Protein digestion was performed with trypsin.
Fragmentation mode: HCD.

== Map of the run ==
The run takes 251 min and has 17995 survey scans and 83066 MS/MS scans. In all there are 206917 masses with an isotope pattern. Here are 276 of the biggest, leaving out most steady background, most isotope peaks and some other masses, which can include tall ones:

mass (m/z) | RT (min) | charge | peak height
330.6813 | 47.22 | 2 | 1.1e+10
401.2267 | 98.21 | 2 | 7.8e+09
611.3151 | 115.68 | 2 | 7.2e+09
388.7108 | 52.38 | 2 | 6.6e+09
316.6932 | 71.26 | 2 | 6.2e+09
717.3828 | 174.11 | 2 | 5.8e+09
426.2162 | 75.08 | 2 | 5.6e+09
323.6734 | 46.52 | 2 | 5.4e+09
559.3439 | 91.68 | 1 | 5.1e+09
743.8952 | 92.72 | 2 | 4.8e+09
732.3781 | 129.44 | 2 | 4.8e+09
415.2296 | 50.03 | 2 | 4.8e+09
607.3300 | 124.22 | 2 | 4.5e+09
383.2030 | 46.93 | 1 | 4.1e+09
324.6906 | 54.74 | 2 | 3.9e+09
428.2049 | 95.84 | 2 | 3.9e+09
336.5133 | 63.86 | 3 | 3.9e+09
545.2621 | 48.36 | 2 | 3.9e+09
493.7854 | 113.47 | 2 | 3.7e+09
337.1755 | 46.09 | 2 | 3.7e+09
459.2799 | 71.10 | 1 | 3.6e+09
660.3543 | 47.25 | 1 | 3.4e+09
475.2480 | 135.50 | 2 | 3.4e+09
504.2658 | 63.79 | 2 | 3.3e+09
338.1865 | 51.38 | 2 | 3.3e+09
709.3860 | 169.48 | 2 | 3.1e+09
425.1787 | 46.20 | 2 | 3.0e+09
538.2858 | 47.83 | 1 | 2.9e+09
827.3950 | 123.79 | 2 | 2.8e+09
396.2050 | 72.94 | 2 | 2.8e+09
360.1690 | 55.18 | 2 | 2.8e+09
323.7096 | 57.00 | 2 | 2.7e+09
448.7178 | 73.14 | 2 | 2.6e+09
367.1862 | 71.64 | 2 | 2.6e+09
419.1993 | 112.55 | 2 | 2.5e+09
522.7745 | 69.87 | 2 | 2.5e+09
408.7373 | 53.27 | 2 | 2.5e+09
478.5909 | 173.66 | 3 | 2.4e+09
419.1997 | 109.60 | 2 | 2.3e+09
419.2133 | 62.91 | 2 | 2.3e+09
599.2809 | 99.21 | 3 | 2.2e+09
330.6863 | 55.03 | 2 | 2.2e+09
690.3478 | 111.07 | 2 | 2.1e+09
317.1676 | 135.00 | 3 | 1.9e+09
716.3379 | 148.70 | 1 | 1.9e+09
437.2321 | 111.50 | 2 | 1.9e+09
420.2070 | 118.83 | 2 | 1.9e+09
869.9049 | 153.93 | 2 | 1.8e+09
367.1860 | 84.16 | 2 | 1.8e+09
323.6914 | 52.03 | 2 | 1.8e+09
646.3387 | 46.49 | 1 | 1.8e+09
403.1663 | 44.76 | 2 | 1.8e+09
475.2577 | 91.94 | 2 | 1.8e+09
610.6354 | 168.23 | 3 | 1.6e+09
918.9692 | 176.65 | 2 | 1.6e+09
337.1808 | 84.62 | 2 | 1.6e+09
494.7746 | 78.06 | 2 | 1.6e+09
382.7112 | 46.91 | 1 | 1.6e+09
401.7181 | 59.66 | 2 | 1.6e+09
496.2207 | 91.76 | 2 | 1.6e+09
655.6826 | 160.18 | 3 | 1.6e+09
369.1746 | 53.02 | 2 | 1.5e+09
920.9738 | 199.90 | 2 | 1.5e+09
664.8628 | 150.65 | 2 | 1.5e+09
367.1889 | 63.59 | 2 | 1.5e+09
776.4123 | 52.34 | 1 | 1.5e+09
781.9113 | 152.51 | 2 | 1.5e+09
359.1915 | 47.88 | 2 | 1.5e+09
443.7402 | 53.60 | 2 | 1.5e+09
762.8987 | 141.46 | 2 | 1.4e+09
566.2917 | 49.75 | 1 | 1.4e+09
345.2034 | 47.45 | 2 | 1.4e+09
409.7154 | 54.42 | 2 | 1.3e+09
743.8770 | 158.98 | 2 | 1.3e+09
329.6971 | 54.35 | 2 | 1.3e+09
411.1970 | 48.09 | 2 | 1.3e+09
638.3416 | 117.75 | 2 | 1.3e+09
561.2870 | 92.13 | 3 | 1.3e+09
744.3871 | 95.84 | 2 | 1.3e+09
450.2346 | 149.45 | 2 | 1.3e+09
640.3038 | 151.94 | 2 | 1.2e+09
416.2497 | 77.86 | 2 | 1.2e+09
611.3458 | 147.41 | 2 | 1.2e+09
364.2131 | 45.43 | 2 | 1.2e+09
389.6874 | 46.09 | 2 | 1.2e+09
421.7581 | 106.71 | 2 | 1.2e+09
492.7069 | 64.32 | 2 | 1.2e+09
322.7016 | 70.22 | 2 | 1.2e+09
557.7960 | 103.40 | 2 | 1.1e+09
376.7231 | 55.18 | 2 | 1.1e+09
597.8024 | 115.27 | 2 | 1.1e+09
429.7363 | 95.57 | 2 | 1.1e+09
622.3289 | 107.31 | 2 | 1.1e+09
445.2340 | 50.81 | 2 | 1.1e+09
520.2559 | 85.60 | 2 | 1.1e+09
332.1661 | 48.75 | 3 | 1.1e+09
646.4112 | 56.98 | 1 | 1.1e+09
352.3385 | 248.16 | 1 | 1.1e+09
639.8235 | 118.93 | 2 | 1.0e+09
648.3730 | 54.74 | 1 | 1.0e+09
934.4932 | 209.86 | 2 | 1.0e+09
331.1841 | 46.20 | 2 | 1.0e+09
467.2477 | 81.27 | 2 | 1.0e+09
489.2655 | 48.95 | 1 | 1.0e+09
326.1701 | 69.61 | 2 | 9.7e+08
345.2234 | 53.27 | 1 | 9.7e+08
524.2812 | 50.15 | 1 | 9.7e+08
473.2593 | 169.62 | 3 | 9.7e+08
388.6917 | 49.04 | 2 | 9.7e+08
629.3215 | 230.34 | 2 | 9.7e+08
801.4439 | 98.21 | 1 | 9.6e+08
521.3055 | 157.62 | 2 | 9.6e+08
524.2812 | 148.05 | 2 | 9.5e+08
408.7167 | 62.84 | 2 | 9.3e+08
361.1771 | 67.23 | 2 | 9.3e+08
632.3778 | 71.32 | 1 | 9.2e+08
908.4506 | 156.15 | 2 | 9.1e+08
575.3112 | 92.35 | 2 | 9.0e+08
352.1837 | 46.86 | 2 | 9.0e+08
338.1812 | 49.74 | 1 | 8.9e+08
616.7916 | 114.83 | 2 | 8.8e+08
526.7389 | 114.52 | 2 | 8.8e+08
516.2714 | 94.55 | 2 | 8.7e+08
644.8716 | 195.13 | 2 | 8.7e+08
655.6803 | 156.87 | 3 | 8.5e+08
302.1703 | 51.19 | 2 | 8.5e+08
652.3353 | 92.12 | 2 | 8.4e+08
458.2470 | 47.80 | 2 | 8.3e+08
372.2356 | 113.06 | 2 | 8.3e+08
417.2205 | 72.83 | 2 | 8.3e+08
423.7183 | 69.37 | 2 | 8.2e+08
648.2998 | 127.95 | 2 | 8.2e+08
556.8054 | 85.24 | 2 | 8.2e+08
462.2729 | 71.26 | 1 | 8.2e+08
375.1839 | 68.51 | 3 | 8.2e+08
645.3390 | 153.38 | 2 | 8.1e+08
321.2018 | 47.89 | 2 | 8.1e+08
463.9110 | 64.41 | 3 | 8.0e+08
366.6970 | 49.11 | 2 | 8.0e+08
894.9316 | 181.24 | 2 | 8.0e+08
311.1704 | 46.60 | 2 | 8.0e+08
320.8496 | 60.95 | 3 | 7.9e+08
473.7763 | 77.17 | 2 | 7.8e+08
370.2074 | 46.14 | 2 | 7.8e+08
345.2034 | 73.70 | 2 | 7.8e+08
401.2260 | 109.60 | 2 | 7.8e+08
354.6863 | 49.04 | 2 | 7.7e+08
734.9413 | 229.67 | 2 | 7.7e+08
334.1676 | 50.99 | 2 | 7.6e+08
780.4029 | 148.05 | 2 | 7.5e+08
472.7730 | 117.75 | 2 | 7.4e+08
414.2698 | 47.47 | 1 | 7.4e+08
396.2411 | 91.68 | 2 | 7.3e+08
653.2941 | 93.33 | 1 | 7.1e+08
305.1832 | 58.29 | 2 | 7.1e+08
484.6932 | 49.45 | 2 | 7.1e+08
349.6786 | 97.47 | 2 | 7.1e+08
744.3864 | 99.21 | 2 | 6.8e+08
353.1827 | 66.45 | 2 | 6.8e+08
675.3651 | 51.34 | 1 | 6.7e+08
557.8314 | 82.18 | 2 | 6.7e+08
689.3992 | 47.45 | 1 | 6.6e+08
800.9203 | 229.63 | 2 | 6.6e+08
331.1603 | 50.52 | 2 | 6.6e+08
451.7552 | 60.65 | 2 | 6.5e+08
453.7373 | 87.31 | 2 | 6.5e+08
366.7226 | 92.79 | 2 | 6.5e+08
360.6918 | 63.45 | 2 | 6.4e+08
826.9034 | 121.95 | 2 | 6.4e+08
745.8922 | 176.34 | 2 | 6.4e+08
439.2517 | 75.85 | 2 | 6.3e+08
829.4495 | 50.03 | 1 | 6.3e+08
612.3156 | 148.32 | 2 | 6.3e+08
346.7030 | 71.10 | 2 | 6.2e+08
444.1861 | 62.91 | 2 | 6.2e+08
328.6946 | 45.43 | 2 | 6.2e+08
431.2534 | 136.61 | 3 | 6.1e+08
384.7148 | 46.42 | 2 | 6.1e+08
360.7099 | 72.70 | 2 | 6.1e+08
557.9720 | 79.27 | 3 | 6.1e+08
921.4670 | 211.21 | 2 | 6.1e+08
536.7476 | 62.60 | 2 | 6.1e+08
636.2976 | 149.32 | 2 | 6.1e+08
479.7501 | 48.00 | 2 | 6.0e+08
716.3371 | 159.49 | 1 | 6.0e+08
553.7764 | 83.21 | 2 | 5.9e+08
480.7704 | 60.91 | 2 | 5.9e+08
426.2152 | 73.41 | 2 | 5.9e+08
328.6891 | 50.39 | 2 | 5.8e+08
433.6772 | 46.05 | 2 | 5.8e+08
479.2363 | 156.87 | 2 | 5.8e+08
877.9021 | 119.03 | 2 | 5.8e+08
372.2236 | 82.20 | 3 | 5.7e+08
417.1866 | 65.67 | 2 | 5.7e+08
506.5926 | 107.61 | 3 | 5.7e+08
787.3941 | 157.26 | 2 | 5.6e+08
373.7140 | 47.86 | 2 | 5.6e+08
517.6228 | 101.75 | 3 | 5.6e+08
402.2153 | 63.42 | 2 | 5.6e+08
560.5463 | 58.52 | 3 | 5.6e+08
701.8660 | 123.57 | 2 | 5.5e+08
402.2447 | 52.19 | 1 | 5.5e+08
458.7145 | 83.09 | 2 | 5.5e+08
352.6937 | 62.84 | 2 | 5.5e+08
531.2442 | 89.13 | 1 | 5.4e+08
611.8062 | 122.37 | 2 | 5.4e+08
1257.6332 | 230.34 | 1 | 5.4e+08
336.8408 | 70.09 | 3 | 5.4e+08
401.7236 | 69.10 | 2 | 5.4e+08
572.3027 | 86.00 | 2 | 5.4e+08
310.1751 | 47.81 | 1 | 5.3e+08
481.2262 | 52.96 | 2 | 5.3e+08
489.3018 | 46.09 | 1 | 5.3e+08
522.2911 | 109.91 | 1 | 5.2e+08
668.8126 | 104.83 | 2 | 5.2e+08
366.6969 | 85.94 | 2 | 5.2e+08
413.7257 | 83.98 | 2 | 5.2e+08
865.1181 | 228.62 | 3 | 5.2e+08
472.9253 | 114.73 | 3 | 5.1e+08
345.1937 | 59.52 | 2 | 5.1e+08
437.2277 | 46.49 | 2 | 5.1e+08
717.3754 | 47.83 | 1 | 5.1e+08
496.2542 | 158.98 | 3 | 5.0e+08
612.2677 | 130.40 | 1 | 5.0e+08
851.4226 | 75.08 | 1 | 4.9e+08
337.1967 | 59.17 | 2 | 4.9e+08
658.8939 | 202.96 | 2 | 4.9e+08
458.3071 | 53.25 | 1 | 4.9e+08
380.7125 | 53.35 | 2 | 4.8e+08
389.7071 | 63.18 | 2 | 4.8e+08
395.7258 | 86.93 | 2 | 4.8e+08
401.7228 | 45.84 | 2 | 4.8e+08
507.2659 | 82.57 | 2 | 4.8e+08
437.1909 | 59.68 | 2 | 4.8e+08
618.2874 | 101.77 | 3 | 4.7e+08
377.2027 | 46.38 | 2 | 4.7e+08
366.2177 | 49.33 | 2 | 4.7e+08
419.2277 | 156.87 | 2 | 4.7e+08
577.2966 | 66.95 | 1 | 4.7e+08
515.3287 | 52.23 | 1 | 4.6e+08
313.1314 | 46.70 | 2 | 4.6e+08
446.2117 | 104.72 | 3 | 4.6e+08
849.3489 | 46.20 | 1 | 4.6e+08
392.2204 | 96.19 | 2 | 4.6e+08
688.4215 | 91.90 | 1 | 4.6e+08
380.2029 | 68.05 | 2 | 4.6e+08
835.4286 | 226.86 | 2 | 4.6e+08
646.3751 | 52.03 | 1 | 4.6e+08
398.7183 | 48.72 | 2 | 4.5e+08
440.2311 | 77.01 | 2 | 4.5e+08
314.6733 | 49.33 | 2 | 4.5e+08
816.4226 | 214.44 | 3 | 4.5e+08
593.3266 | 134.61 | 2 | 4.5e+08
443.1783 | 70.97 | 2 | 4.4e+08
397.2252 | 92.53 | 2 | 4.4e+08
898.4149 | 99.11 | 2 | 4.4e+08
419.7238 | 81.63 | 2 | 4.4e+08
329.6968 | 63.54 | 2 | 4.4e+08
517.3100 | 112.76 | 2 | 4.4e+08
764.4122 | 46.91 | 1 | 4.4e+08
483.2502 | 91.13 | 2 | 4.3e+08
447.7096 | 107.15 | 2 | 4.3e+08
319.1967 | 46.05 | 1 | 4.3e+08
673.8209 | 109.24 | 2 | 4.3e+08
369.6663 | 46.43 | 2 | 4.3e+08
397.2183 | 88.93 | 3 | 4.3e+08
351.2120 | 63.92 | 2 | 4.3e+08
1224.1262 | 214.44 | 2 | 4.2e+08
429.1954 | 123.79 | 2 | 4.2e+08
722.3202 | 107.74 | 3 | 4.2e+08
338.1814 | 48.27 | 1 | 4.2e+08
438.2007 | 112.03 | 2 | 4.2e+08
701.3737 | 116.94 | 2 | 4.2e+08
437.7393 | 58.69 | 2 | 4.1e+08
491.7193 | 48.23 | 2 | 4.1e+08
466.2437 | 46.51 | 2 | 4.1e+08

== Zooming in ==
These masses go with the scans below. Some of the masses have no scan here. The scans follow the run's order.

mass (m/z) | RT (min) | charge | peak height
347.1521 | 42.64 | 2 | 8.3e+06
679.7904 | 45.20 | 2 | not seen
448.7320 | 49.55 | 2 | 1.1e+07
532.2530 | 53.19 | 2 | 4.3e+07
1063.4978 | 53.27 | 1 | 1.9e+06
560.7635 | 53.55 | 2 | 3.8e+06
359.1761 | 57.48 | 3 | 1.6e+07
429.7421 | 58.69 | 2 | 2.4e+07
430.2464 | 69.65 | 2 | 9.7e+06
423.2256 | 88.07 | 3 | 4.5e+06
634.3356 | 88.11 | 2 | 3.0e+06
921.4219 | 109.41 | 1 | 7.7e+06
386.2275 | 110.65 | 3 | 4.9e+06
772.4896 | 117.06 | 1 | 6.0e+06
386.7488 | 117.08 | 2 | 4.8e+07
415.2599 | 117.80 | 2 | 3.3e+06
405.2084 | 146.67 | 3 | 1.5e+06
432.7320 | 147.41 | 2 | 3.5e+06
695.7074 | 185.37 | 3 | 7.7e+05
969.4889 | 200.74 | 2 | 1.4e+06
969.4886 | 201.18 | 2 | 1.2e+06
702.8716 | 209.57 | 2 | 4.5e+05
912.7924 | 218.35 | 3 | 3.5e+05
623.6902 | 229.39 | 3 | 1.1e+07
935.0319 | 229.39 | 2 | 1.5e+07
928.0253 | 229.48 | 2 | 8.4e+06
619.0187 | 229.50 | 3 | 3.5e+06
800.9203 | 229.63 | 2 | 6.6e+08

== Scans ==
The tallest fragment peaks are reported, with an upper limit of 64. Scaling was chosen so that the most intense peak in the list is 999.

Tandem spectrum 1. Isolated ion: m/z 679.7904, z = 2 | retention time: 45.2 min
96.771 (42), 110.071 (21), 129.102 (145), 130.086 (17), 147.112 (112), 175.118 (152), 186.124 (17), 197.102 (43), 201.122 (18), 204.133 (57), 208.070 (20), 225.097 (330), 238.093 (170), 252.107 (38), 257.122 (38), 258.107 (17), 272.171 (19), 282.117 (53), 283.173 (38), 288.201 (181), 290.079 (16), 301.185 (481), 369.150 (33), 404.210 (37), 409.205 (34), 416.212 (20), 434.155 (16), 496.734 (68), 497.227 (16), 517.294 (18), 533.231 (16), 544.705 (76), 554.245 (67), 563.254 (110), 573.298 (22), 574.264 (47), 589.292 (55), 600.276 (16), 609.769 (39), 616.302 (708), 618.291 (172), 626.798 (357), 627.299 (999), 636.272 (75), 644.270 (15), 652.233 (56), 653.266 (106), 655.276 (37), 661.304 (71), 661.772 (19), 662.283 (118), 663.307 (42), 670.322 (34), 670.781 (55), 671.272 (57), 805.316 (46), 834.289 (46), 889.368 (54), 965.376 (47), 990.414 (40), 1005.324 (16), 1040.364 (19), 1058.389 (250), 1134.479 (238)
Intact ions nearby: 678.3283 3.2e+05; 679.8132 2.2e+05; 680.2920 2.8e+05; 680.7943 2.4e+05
Ions assigned: 110.071 -> H immonium, 129.102 -> y1-H2O, 130.086 -> y1-NH3, 147.112 -> y1, 186.124 -> y2-H2O, 197.102 -> a2, 204.133 -> y2, 225.097 -> b2, 282.117 -> b3, 283.173 -> y3-H2O, 301.185 -> y3, 369.150 -> b4, 416.212 -> y4, 636.272 -> y12^2+, 655.276 -> b7, 670.781 -> parent-H2O^2+, 671.272 -> parent-NH3^2+, 1058.389 -> b10, 1134.479 -> y11
Match: SHGSTGQC(cam)QDPGK [99%]

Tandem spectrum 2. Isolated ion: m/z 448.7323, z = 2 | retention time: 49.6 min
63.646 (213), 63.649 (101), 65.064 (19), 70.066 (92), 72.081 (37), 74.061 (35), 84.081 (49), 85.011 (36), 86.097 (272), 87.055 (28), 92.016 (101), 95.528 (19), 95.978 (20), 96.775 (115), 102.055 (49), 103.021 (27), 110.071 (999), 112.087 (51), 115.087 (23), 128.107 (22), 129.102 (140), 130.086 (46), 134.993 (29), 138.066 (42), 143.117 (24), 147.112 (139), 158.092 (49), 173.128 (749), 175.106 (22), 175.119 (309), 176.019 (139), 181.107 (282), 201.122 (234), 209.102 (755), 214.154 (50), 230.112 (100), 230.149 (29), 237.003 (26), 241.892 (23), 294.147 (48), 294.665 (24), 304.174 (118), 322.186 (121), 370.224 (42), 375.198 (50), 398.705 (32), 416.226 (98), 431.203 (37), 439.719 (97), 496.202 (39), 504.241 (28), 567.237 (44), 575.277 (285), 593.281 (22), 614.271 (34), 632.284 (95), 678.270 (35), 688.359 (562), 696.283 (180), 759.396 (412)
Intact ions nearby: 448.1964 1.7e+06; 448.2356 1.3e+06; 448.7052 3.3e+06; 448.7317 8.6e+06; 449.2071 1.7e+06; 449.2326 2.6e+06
Ions assigned: 86.097 -> L/I immonium, 102.055 -> E immonium, 110.071 -> H immonium, 112.087 -> R-NH3 immonium, 158.092 -> y1-NH3, 175.119 -> y1, 181.107 -> a2, 209.102 -> b2, 304.174 -> b3-H2O, 322.186 -> b3, 375.198 -> y3, 504.241 -> y4, 575.277 -> y5, 688.359 -> y6, 759.396 -> y7
Match: HAIAEAER [99%]

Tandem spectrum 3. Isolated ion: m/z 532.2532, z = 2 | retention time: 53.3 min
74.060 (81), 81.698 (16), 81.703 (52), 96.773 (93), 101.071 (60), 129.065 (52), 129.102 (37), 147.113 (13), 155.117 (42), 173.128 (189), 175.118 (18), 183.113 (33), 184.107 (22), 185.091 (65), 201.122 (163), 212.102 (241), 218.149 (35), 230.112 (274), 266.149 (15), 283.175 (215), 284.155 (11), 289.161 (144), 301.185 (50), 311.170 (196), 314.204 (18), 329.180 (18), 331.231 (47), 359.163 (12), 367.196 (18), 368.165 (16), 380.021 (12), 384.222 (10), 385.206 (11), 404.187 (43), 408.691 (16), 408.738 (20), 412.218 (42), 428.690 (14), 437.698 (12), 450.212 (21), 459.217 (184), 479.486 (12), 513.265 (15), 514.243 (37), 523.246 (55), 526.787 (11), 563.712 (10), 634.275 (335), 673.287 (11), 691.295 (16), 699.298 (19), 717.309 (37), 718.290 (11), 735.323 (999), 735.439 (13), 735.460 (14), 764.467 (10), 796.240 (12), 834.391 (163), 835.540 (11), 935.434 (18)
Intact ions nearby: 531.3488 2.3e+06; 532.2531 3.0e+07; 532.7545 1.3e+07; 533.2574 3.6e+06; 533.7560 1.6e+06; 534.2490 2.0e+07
Ions assigned: 74.060 -> T immonium, 101.071 -> a2, 129.065 -> b2, 173.128 -> int(TV-CO), 175.118 -> y1, 183.113 -> int(TV-H2O), 201.122 -> int(TV), 212.102 -> b3-H2O, 230.112 -> b3, 289.161 -> y3, 301.185 -> a4, 311.170 -> b4-H2O, 329.180 -> b4, 359.163 -> y7-H2O^2+, 368.165 -> y7^2+, 404.187 -> y4, 408.691 -> y8-H2O^2+, 412.218 -> b5-H2O, 459.217 -> y9-H2O^2+, 513.265 -> b6-H2O, 523.246 -> parent-H2O^2+, 634.275 -> y6, 717.309 -> y7-H2O, 718.290 -> y7-NH3, 735.323 -> y7, 834.391 -> y8, 935.434 -> y9
Match: GATVTTEDGGR [99%]

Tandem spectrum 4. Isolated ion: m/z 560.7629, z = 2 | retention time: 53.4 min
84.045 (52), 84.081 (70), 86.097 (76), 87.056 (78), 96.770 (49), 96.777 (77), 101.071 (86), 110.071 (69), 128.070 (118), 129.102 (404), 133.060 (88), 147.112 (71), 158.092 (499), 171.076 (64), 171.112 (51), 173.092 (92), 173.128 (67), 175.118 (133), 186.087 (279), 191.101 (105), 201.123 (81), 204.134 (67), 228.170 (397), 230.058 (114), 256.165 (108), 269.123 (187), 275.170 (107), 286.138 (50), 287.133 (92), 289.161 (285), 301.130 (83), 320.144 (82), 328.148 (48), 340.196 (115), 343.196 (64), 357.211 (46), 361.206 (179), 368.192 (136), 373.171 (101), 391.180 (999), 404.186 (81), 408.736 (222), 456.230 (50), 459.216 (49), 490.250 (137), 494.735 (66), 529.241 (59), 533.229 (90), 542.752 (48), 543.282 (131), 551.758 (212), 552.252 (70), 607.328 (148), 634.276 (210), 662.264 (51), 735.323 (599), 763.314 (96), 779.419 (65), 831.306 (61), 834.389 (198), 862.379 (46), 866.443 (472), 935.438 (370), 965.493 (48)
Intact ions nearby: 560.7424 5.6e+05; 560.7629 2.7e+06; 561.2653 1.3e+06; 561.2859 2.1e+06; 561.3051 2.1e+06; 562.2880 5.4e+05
Relative to scan 3, the neutral mass is about 57.02 Da heavier. The peaks in common include scan 3's y1, y3, y4, y6, y7, y8 and y9. Moved by the same mass: scan 3's b2 to 186.087, b3 to 287.133.
Ions assigned: 84.045 -> E-H2O immonium, 87.056 -> a1, 158.092 -> a2, 175.118 -> y1, 186.087 -> b2, 269.123 -> b3-H2O, 287.133 -> b3, 289.161 -> y3, 368.192 -> b4-H2O, 404.186 -> y4, 459.216 -> y9-H2O^2+, 494.735 -> y10-H2O^2+, 533.229 -> y5, 551.758 -> parent-H2O^2+, 552.252 -> parent-NH3^2+, 634.276 -> y6, 735.323 -> y7, 834.389 -> y8, 935.438 -> y9
Match: (cam)-GATVTTEDGGR [65%]

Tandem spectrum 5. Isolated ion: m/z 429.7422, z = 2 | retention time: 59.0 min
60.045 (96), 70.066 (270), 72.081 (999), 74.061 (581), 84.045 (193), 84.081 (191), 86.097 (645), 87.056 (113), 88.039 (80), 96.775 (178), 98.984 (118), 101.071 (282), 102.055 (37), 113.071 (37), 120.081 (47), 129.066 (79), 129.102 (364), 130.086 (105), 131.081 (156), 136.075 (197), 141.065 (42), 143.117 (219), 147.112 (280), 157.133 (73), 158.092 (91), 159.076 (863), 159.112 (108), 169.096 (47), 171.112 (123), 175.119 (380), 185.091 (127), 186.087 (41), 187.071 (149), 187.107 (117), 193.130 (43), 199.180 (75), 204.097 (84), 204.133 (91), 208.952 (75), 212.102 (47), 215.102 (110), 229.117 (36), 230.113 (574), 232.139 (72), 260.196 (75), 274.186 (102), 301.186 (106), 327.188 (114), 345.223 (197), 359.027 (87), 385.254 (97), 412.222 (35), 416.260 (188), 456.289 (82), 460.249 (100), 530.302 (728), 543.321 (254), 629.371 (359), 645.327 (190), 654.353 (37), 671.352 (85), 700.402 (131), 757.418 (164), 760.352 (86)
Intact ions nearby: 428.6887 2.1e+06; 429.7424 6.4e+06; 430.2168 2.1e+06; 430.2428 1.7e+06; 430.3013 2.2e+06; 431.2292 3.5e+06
Ions assigned: 72.081 -> V immonium, 74.061 -> T immonium, 84.045 -> Q-NH3 immonium, 87.056 -> N immonium, 101.071 -> a1, 158.092 -> y1-NH3, 175.119 -> y1, 212.102 -> b2-H2O, 230.113 -> b2, 274.186 -> y2, 301.186 -> a3, 345.223 -> y3, 416.260 -> y4, 530.302 -> y5, 629.371 -> y6
Match: QTVNAAVR [70%]; else QVTNAAVR [5%]
The order of two neighbouring residues is in doubt.

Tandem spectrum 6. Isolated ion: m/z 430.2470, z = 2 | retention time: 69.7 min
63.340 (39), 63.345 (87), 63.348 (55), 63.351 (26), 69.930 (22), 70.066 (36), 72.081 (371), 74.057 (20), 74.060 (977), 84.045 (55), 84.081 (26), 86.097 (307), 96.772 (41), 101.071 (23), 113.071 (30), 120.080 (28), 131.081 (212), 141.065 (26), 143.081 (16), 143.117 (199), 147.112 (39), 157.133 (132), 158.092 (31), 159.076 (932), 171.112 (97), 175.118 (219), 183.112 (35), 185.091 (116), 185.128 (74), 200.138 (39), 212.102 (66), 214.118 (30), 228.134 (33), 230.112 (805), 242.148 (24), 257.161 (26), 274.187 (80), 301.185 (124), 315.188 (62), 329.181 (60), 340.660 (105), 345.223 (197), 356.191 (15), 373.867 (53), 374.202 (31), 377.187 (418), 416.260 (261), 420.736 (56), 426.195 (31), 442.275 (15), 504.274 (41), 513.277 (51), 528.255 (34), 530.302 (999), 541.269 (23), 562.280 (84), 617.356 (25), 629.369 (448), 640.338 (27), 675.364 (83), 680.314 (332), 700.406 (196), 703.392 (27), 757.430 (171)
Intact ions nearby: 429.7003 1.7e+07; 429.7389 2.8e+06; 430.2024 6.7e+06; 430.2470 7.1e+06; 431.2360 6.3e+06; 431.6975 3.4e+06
Ions assigned: 72.081 -> V immonium, 74.060 -> T immonium, 84.045 -> Q-NH3 immonium, 101.071 -> a1, 158.092 -> y1-NH3, 175.118 -> y1, 200.138 -> a2, 228.134 -> b2, 242.148 -> int(AAV), 257.161 -> y2-NH3, 274.187 -> y2, 301.185 -> a3, 329.181 -> b3, 345.223 -> y3, 356.191 -> int(NAAV), 416.260 -> y4, 420.736 -> parent-H2O^2+, 426.195 -> b4-NH3, 513.277 -> y5-NH3, 530.302 -> y5
Match: QVTNAAVR picked at isotope +1 [90%]

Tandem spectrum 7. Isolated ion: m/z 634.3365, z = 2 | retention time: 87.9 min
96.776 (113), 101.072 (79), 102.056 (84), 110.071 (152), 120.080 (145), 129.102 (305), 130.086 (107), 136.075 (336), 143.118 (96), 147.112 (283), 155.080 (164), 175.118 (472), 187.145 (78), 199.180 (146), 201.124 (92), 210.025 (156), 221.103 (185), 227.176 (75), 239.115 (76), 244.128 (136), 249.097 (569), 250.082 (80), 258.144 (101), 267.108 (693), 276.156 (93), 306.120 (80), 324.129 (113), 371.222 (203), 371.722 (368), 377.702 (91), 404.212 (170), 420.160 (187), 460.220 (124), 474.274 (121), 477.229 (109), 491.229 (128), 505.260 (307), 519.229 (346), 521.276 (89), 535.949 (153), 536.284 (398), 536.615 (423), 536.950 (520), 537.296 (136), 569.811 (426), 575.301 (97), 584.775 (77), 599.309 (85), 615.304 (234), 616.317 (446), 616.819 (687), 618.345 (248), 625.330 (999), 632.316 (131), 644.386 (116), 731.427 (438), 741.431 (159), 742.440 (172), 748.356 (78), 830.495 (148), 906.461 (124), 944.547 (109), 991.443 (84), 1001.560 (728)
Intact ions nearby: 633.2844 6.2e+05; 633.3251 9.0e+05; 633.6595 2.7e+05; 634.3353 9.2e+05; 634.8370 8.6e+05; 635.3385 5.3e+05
Ions assigned: 102.056 -> a1, 110.071 -> H immonium, 129.102 -> y1-H2O, 130.086 -> y1-NH3, 147.112 -> y1, 199.180 -> int(LL-CO), 227.176 -> int(LL), 239.115 -> a2, 249.097 -> b2-H2O, 258.144 -> y2-H2O, 267.108 -> b2, 276.156 -> y2, 306.120 -> b3-H2O, 324.129 -> b3, 404.212 -> y4, 420.160 -> b4-H2O, 505.260 -> y5, 519.229 -> b5-H2O, 569.811 -> y11^2+, 618.345 -> y6, 625.330 -> parent-H2O^2+, 632.316 -> b6-H2O, 731.427 -> y7, 830.495 -> y8, 944.547 -> y9, 1001.560 -> y10
Match: EHGNVLLTGAEK [99%]

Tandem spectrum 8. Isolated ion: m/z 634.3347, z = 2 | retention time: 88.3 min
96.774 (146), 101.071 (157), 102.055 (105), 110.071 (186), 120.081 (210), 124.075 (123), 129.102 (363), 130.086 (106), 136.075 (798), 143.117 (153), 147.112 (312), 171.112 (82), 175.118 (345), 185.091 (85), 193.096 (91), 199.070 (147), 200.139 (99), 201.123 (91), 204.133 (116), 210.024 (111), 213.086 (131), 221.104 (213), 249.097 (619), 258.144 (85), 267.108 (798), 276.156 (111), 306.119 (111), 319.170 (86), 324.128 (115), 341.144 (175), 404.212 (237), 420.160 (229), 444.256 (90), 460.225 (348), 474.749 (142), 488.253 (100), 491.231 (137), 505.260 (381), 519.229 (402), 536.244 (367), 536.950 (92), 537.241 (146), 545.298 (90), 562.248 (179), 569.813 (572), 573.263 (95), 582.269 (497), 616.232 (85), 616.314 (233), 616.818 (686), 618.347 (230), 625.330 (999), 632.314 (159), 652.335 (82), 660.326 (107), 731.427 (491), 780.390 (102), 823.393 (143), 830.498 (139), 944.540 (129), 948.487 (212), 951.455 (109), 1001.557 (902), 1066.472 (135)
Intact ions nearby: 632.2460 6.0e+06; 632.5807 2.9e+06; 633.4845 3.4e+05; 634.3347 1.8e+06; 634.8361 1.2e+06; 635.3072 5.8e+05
Same precursor as scan 7 and at about the same time. The peaks in common include scan 7's y4, y5, y6, y7, y8, y9, y10 and y11^2+.
Ions assigned: 102.055 -> a1, 110.071 -> H immonium, 129.102 -> y1-H2O, 130.086 -> y1-NH3, 147.112 -> y1, 249.097 -> b2-H2O, 258.144 -> y2-H2O, 267.108 -> b2, 276.156 -> y2, 306.119 -> b3-H2O, 324.128 -> b3, 404.212 -> y4, 420.160 -> b4-H2O, 488.253 -> b10-NH3^2+, 505.260 -> y5, 519.229 -> b5-H2O, 537.241 -> b5, 569.813 -> y11^2+, 618.347 -> y6, 625.330 -> parent-H2O^2+, 632.314 -> b6-H2O, 731.427 -> y7, 830.498 -> y8, 944.540 -> y9, 1001.557 -> y10
Match: EHGNVLLTGAEK [99%]

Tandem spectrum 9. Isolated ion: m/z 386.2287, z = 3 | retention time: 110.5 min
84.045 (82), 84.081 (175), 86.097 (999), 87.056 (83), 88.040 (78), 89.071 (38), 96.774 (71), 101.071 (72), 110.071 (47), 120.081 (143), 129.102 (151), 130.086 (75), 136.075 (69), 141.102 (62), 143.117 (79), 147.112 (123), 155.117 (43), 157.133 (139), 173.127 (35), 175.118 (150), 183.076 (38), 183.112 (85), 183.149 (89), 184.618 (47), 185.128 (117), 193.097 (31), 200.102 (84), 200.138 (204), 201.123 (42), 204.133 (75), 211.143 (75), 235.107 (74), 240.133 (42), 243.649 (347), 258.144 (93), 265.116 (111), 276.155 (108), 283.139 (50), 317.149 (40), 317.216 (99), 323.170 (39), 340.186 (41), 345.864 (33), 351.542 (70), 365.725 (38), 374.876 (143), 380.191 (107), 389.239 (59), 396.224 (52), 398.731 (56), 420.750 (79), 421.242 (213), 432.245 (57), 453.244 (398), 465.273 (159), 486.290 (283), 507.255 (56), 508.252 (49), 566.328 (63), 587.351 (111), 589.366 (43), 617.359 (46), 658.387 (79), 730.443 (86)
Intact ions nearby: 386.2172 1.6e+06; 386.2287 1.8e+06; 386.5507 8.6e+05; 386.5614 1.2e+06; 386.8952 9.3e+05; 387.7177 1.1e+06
Ions assigned: 84.045 -> Q-NH3 immonium, 84.081 -> K-NH3 immonium, 86.097 -> L/I immonium, 87.056 -> a1, 88.040 -> D immonium, 101.071 -> Q immonium, 129.102 -> y1-H2O, 130.086 -> y1-NH3, 147.112 -> y1, 200.138 -> a2, 204.133 -> y2, 317.216 -> y3, 365.725 -> y6^2+, 420.750 -> y7-H2O^2+, 421.242 -> y7-NH3^2+, 432.245 -> y4, 465.273 -> y8^2+, 617.359 -> y5, 730.443 -> y6
Match: NLAQIK(cam)DLGK [75%]

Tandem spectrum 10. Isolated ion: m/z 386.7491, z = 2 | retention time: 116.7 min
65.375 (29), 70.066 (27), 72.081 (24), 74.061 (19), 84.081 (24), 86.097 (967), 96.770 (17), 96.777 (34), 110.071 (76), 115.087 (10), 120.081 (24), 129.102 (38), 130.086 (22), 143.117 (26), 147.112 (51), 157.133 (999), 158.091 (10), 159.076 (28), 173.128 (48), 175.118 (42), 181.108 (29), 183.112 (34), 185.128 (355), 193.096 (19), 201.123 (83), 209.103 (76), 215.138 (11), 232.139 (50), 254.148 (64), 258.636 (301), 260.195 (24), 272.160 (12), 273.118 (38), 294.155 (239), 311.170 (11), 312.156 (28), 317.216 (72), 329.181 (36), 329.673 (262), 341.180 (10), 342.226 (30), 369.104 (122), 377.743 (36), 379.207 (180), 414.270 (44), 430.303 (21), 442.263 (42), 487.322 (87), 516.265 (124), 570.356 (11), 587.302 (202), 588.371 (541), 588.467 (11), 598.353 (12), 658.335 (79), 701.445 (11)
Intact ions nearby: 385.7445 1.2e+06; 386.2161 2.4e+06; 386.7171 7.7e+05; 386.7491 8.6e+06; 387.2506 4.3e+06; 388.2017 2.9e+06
Ions assigned: 74.061 -> T immonium, 84.081 -> K-NH3 immonium, 86.097 -> L/I immonium, 129.102 -> y1-H2O, 130.086 -> y1-NH3, 147.112 -> y1, 157.133 -> a2, 159.076 -> int(TG), 185.128 -> b2, 215.138 -> int(IT), 254.148 -> int(ITG-H2O), 260.195 -> y2, 272.160 -> int(ITG), 317.216 -> y3, 329.181 -> int(TGLG), 342.226 -> y7-H2O^2+, 377.743 -> parent-H2O^2+, 430.303 -> y4, 487.322 -> y5, 570.356 -> y6-H2O, 588.371 -> y6, 701.445 -> y7
Match: AITGLGLK [99%]

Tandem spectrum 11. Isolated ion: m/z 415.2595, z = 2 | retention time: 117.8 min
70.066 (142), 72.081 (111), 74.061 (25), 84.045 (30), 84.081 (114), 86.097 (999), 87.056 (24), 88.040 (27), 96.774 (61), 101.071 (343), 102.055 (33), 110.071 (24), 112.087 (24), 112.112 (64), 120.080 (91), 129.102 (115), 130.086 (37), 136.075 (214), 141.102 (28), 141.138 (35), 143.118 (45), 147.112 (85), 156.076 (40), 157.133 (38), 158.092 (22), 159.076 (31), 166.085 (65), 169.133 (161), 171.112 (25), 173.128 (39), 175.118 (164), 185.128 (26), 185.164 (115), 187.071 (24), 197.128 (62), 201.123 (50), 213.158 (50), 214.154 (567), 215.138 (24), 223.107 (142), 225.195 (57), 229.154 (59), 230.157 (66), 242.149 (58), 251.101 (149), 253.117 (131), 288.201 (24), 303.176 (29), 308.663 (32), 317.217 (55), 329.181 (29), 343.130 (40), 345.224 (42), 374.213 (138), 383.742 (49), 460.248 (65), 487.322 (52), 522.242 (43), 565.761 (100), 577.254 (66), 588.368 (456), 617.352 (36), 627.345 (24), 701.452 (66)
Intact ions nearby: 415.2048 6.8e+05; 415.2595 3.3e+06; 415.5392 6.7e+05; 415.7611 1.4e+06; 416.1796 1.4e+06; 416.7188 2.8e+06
Relative to scan 10, the neutral mass is about 57.02 Da heavier. The peaks in common include that scan's y1, y3, y5, y6 and y7. Shifted by that mass: scan 10's b2 to 242.149.
Ions assigned: 74.061 -> T immonium, 84.081 -> K-NH3 immonium, 86.097 -> L/I immonium, 101.071 -> a1, 129.102 -> y1-H2O, 130.086 -> y1-NH3, 143.118 -> int(GL-CO), 147.112 -> y1, 159.076 -> int(TG), 171.112 -> int(GL), 197.128 -> int(IT-H2O), 214.154 -> a2, 215.138 -> int(IT), 242.149 -> b2, 317.217 -> y3, 329.181 -> int(TGLG), 487.322 -> y5, 588.368 -> y6, 701.452 -> y7
Match: (cam)-AITGLGLK [85%]

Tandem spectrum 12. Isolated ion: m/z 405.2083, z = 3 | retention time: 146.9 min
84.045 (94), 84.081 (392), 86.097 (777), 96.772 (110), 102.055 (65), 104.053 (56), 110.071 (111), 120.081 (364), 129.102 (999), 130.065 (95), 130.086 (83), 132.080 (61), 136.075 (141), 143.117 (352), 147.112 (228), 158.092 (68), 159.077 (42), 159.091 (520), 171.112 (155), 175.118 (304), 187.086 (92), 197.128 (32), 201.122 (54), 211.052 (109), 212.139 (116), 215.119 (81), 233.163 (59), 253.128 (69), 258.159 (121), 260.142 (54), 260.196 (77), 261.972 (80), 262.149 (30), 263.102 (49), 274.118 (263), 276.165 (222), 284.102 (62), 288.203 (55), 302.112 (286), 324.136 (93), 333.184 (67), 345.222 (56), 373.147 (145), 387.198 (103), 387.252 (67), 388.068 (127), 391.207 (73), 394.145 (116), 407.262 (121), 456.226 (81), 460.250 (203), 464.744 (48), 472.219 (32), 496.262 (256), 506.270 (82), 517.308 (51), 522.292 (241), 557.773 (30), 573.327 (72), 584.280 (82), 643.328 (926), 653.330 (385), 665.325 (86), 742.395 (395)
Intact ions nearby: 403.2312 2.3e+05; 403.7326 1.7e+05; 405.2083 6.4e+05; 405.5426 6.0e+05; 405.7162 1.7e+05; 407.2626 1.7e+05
Ions assigned: 110.071 -> H immonium, 120.081 -> F immonium, 143.117 -> a2, 159.091 -> W immonium, 171.112 -> b2, 253.128 -> y2, 373.147 -> int(ADW), 391.207 -> int(FSR), 456.226 -> y7-NH3^2+, 464.744 -> y7^2+, 472.219 -> b4, 496.262 -> y4, 557.773 -> y9^2+, 643.328 -> y5, 742.395 -> y6
Match: VADWVFSRPH [99%]

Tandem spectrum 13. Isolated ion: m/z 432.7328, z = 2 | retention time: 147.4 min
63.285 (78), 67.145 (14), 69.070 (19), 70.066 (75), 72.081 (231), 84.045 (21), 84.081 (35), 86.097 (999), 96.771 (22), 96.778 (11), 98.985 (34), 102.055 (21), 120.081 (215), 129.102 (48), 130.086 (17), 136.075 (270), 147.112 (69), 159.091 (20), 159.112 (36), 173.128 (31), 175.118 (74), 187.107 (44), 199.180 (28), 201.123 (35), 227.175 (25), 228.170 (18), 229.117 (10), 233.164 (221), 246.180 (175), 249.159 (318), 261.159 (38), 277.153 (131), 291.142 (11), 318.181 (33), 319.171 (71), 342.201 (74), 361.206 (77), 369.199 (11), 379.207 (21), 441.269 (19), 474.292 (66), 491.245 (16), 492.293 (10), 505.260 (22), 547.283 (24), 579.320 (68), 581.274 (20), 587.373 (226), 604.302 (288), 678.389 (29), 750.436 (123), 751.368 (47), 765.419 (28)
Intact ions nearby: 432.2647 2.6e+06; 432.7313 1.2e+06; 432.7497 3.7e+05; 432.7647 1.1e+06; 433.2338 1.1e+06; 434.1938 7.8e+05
Ions assigned: 72.081 -> V immonium, 86.097 -> L/I immonium, 120.081 -> F immonium, 175.118 -> y1, 233.164 -> a2, 261.159 -> b2, 318.181 -> b3, 547.283 -> y5, 604.302 -> y6, 751.368 -> y7
Match: LFGTDGVR [45%]

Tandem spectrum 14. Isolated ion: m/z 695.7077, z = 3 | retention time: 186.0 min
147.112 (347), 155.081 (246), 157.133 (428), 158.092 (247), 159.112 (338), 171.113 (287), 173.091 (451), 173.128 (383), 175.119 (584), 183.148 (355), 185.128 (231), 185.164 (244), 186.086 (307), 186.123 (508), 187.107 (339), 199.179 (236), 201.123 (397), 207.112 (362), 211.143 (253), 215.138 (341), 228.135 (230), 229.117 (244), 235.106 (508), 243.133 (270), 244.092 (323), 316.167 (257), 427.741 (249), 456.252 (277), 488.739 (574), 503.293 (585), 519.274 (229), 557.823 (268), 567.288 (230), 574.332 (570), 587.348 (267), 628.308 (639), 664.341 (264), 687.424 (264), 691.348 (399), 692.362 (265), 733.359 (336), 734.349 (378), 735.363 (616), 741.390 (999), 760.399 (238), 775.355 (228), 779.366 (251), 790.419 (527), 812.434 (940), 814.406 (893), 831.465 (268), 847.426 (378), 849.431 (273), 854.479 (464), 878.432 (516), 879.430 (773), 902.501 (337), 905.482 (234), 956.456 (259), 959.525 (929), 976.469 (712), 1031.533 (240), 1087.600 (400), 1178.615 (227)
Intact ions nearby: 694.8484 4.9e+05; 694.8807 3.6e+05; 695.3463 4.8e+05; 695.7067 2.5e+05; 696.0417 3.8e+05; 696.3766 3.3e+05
Ions assigned: none made
Match: unidentified

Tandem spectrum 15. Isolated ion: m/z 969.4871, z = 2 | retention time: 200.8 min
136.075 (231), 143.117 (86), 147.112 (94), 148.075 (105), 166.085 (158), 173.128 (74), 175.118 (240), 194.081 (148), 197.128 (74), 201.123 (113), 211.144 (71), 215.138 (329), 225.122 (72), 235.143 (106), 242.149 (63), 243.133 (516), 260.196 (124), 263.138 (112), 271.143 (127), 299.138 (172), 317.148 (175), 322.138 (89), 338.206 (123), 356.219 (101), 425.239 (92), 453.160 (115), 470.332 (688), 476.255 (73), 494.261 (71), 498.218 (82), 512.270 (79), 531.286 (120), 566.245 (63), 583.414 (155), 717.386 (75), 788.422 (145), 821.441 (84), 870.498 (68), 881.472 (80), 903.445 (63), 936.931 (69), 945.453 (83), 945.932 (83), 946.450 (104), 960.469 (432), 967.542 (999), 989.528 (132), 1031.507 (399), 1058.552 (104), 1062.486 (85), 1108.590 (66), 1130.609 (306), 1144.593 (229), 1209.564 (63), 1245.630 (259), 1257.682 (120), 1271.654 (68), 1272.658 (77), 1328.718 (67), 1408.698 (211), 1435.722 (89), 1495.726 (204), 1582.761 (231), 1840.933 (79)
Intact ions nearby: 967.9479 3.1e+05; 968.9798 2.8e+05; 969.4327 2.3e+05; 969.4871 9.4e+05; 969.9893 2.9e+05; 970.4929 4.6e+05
Ions assigned: 136.075 -> Y immonium, 147.112 -> y1, 173.128 -> int(LS-CO), 201.123 -> int(LS), 211.144 -> int(IP), 215.138 -> a2, 225.122 -> b2-H2O, 243.133 -> b2, 260.196 -> y2, 338.206 -> b3-H2O, 356.219 -> b3, 425.239 -> b4-H2O, 453.160 -> int(SSYD), 470.332 -> y4, 498.218 -> int(PGDDI), 512.270 -> b5-H2O, 583.414 -> y5, 967.542 -> y9, 1130.609 -> y10, 1245.630 -> y11, 1408.698 -> y12, 1495.726 -> y13, 1582.761 -> y14
Match: ELLSSYDYPGDDIPIIK [99%]

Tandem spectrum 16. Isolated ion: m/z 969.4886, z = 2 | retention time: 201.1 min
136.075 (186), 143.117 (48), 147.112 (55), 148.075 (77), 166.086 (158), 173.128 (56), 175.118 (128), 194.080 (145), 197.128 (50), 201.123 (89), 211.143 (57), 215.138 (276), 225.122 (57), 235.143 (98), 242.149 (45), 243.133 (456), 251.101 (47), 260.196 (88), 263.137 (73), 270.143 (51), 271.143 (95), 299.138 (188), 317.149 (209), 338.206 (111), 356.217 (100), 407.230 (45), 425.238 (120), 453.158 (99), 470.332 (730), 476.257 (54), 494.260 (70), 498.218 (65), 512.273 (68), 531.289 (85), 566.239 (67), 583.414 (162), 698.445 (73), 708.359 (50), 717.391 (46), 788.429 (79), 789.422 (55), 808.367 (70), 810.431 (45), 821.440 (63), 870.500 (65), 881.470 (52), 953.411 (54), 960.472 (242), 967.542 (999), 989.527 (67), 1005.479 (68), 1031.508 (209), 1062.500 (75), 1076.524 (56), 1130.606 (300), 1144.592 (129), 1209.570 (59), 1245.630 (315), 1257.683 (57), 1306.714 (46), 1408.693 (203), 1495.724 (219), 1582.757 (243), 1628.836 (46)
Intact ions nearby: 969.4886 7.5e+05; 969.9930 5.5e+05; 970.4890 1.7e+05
The same precursor as scan 15 and at about the same time. The peaks in common include that scan's y4, y5, y9, y10, y11, y12, y13 and y14.
Ions assigned: 136.075 -> Y immonium, 147.112 -> y1, 173.128 -> int(LS-CO), 201.123 -> int(LS), 211.143 -> int(IP), 215.138 -> a2, 225.122 -> b2-H2O, 243.133 -> b2, 251.101 -> int(SY), 260.196 -> y2, 338.206 -> b3-H2O, 356.217 -> b3, 425.238 -> b4-H2O, 453.158 -> int(SSYD), 470.332 -> y4, 498.218 -> int(PGDDI), 512.273 -> b5-H2O, 583.414 -> y5, 698.445 -> y6, 808.367 -> b7, 967.542 -> y9, 1130.606 -> y10, 1245.630 -> y11, 1408.693 -> y12, 1495.724 -> y13, 1582.757 -> y14
Match: ELLSSYDYPGDDIPIIK [99%]

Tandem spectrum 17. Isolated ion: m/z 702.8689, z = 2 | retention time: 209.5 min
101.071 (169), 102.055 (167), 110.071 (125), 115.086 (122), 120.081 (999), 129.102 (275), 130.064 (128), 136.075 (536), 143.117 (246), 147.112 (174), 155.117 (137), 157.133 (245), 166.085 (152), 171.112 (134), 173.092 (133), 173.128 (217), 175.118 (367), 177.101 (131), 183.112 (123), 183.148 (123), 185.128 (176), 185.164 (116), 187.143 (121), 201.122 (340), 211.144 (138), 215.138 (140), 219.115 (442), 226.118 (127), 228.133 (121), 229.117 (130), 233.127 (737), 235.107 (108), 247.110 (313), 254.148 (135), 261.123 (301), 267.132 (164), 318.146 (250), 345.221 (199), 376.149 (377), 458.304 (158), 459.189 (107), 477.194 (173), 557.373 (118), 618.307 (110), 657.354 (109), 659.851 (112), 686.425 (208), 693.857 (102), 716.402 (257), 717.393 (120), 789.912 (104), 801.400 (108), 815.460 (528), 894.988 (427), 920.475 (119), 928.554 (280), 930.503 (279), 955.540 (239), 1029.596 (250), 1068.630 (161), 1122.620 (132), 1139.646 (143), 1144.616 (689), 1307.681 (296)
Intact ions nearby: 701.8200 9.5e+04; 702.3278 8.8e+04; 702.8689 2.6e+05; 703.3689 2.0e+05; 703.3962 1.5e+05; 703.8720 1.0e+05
Ions assigned: 102.055 -> E immonium, 136.075 -> Y immonium, 175.118 -> y1, 233.127 -> a2, 261.123 -> b2, 345.221 -> y3, 376.149 -> b3, 458.304 -> y4, 459.189 -> b4-H2O, 477.194 -> b4, 557.373 -> y5, 686.425 -> y6, 693.857 -> parent-H2O^2+, 815.460 -> y7, 928.554 -> y8, 1029.596 -> y9, 1144.616 -> y10, 1307.681 -> y11
Match: PYDTLEEVIGLR [99%]

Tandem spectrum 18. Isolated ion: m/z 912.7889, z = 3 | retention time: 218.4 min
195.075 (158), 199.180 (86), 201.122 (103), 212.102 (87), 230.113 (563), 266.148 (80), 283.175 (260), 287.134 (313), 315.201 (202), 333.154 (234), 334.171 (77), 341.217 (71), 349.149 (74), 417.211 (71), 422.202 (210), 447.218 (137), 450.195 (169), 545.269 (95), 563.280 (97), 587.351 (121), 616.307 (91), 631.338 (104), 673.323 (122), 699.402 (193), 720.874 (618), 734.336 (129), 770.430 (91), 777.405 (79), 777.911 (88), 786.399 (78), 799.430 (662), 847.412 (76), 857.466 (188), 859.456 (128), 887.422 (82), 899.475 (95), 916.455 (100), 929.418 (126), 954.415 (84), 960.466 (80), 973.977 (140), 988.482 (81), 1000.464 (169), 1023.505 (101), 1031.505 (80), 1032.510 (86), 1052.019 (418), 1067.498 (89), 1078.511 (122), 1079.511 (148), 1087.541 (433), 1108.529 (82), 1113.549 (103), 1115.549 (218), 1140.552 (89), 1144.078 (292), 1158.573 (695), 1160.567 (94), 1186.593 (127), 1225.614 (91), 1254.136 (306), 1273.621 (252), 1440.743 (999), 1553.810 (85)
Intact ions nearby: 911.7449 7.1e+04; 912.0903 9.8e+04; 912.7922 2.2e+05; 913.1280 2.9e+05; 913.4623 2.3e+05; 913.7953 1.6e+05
Ions assigned: 212.102 -> b2-H2O, 230.113 -> b2, 283.175 -> int(PK(cam)), 287.134 -> b3, 341.217 -> int(LAGV), 349.149 -> int(QGY), 422.202 -> a4, 450.195 -> b4, 545.269 -> b5-H2O, 563.280 -> b5, 587.351 -> y5, 616.307 -> b6-H2O, 673.323 -> b7-H2O, 720.874 -> y12^2+, 777.405 -> y13^2+, 777.911 -> y13^2+ isotope, 799.430 -> y7, 887.422 -> b9-H2O, 916.455 -> y15^2+, 960.466 -> b17-H2O^2+, 973.977 -> y16^2+, 1023.505 -> y17^2+, 1052.019 -> y18^2+, 1087.541 -> y19^2+, 1140.552 -> y10-H2O, 1144.078 -> y20^2+, 1158.573 -> y10, 1225.614 -> y21^2+, 1254.136 -> y22^2+, 1440.743 -> y12, 1553.810 -> y13
Match: TQGYLAGVDDYIPK(cam)PFDPDELVAR [75%]

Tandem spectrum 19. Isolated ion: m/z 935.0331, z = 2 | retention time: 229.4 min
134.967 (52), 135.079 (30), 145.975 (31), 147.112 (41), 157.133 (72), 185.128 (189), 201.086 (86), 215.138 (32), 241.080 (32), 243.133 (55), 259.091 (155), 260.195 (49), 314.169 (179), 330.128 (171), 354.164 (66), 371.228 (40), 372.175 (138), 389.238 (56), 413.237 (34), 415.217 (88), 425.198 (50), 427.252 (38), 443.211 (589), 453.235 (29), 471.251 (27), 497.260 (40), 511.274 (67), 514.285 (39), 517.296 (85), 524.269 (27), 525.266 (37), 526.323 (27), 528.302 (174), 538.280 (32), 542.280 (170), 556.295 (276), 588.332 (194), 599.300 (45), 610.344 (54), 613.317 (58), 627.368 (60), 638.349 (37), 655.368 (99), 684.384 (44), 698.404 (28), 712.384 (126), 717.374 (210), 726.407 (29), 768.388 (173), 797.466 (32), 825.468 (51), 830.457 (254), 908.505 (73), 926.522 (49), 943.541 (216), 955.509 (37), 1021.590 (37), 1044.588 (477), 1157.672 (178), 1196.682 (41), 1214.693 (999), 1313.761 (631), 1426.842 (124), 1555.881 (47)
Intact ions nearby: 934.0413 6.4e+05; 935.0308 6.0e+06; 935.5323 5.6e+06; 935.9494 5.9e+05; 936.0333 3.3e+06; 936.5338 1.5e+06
Ions assigned: none made
Match: none found

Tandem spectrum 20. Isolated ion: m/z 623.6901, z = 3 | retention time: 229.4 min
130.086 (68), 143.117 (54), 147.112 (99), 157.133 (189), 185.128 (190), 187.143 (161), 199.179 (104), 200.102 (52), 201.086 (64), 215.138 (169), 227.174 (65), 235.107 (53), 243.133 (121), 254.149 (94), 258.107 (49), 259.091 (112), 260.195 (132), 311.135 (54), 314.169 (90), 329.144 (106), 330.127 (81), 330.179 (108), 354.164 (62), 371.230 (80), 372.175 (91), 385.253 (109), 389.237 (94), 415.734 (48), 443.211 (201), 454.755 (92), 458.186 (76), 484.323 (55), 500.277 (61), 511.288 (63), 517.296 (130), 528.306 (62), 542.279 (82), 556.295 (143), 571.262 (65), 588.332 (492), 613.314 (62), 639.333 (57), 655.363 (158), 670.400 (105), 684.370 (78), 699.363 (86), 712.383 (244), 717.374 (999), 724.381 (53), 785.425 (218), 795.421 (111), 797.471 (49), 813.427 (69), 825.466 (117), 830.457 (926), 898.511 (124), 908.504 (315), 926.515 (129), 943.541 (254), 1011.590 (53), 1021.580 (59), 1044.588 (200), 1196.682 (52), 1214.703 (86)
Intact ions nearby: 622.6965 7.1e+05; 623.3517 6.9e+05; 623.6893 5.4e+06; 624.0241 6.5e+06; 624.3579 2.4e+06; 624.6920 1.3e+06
Ions assigned: none made
Match: no peptide assigned

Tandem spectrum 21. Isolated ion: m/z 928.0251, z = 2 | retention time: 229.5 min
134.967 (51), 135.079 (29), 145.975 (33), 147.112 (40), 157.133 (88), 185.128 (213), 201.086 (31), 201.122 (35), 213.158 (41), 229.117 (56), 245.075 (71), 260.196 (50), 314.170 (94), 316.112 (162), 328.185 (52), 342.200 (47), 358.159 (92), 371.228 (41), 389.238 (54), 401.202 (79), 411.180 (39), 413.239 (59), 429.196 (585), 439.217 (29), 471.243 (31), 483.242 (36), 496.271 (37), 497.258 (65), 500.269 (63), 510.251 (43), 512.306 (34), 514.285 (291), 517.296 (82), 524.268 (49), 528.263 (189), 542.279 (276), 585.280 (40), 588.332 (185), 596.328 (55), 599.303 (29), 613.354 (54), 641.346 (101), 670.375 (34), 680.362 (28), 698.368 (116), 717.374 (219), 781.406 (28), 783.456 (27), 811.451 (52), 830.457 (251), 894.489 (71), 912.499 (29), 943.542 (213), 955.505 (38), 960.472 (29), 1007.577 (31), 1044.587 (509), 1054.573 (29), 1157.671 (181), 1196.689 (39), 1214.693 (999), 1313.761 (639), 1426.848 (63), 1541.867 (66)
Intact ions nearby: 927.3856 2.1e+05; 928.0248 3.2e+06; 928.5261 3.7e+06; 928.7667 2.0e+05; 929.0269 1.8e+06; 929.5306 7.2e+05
Ions assigned: 147.112 -> y1, 157.133 -> a2, 185.128 -> b2, 201.086 -> int(AE), 201.122 -> int(DI-CO), 213.158 -> int(IV), 229.117 -> int(DI), 245.075 -> int(ED), 260.196 -> y2, 314.170 -> b3, 316.112 -> int(AED), 328.185 -> int(DIV), 358.159 -> int(EDI), 371.228 -> y3-H2O, 389.238 -> y3, 401.202 -> a4, 429.196 -> b4, 500.269 -> y4-NH3, 514.285 -> y9-NH3^2+, 517.296 -> y4, 524.268 -> b5-H2O, 542.279 -> b5, 588.332 -> y5, 613.354 -> a6, 641.346 -> b6, 670.375 -> a7, 680.362 -> b7-H2O, 698.368 -> b7, 717.374 -> y6, 783.456 -> a8, 811.451 -> b8, 830.457 -> y7, 894.489 -> b9-H2O, 912.499 -> b9, 943.542 -> y8, 1007.577 -> b10-H2O, 1044.587 -> y9, 1157.671 -> y10, 1196.689 -> y11-H2O, 1214.693 -> y11, 1313.761 -> y12, 1426.848 -> y13, 1541.867 -> y14
Match: LAEDIVGLTLLEAQELK [99%]

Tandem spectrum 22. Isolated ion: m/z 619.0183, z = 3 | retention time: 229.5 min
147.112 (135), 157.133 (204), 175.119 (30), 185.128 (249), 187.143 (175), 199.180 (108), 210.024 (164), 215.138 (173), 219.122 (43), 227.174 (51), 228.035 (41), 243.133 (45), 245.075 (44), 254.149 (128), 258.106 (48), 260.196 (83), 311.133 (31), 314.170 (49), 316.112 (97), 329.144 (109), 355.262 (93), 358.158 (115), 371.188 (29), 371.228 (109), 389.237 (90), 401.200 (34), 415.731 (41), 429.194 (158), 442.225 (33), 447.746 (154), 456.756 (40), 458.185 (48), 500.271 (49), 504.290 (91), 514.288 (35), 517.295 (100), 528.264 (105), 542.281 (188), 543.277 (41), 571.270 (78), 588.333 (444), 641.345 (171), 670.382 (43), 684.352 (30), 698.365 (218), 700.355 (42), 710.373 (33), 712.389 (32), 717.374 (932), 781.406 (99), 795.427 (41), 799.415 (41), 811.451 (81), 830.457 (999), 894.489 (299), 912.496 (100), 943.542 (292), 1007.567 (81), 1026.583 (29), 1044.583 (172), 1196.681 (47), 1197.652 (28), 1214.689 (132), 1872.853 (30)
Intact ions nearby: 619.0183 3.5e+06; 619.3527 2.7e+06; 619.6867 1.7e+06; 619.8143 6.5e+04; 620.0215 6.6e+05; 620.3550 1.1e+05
The same neutral mass as scan 21, in a different charge state and at about the same time. Recurring here: scan 21's y3, y4, y5, y6, y7, y8, y9 and y11.
Ions assigned: 147.112 -> y1, 157.133 -> a2, 185.128 -> b2, 187.143 -> int(LT-CO), 199.180 -> int(LL-CO), 215.138 -> int(LT), 227.174 -> int(LL), 243.133 -> int(LE), 245.075 -> int(ED), 258.106 -> int(QE), 260.196 -> y2, 311.133 -> int(EAQ-H2O), 314.170 -> b3, 316.112 -> int(AED), 329.144 -> int(EAQ), 358.158 -> int(EDI), 371.188 -> int(QEL), 371.228 -> y3-H2O, 389.237 -> y3, 401.200 -> a4, 415.731 -> y7^2+, 429.194 -> b4, 442.225 -> int(LEAQ), 458.185 -> int(EAQE), 500.271 -> y4-NH3, 514.288 -> y9-NH3^2+, 517.295 -> y4, 542.281 -> b5, 588.333 -> y5, 641.345 -> b6, 698.365 -> b7, 700.355 -> y6-NH3, 717.374 -> y6, 811.451 -> b8, 830.457 -> y7, 894.489 -> b9-H2O, 912.496 -> b9, 943.542 -> y8, 1007.567 -> b10-H2O, 1026.583 -> y9-H2O, 1044.583 -> y9, 1196.681 -> y11-H2O, 1197.652 -> y11-NH3, 1214.689 -> y11
Match: LAEDIVGLTLLEAQELK [99%]

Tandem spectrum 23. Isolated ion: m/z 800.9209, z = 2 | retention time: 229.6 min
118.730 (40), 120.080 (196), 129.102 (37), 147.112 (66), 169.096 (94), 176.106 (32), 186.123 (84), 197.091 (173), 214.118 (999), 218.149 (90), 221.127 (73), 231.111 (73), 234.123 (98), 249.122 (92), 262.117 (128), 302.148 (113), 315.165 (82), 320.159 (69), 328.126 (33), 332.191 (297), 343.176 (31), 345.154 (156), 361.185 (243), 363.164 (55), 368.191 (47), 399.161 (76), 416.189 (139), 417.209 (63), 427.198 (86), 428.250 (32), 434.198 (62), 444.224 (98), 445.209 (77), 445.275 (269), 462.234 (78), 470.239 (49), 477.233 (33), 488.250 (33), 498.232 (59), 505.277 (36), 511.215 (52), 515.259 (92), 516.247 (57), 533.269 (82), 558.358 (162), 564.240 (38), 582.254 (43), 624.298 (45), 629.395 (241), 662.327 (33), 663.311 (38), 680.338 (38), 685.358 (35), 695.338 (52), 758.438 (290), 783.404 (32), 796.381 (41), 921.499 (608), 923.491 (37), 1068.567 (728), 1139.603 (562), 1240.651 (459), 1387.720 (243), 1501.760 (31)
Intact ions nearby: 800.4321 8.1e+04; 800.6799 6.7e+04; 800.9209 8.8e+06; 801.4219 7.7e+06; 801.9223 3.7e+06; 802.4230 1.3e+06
Ions assigned: none made
Match: unidentified

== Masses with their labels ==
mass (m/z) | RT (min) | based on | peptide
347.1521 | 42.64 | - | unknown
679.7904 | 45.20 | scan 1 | SHGSTGQC(cam)QDPGK
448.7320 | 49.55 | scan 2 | HAIAEAER
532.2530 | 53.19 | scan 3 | GATVTTEDGGR
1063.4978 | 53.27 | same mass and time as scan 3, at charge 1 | GATVTTEDGGR
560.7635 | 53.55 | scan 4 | (cam)-GATVTTEDGGR (uncertain)
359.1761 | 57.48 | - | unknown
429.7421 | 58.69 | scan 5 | QTVNAAVR (uncertain)
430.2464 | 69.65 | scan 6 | QVTNAAVR picked at isotope +1
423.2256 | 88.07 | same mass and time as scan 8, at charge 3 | EHGNVLLTGAEK
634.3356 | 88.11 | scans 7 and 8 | EHGNVLLTGAEK
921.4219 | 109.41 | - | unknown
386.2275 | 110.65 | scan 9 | NLAQIK(cam)DLGK (uncertain)
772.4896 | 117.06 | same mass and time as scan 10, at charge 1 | AITGLGLK
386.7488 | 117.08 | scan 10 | AITGLGLK
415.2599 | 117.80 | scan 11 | (cam)-AITGLGLK
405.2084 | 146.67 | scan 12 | VADWVFSRPH
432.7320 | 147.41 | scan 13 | LFGTDGVR (only a guess)
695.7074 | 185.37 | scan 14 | unknown
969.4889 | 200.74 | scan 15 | ELLSSYDYPGDDIPIIK
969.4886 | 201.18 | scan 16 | ELLSSYDYPGDDIPIIK
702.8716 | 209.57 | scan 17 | PYDTLEEVIGLR
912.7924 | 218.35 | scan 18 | TQGYLAGVDDYIPK(cam)PFDPDELVAR (uncertain)
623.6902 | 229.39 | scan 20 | unknown
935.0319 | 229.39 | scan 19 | unknown
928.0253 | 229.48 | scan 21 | LAEDIVGLTLLEAQELK
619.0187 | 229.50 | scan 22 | LAEDIVGLTLLEAQELK
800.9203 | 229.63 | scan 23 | unknown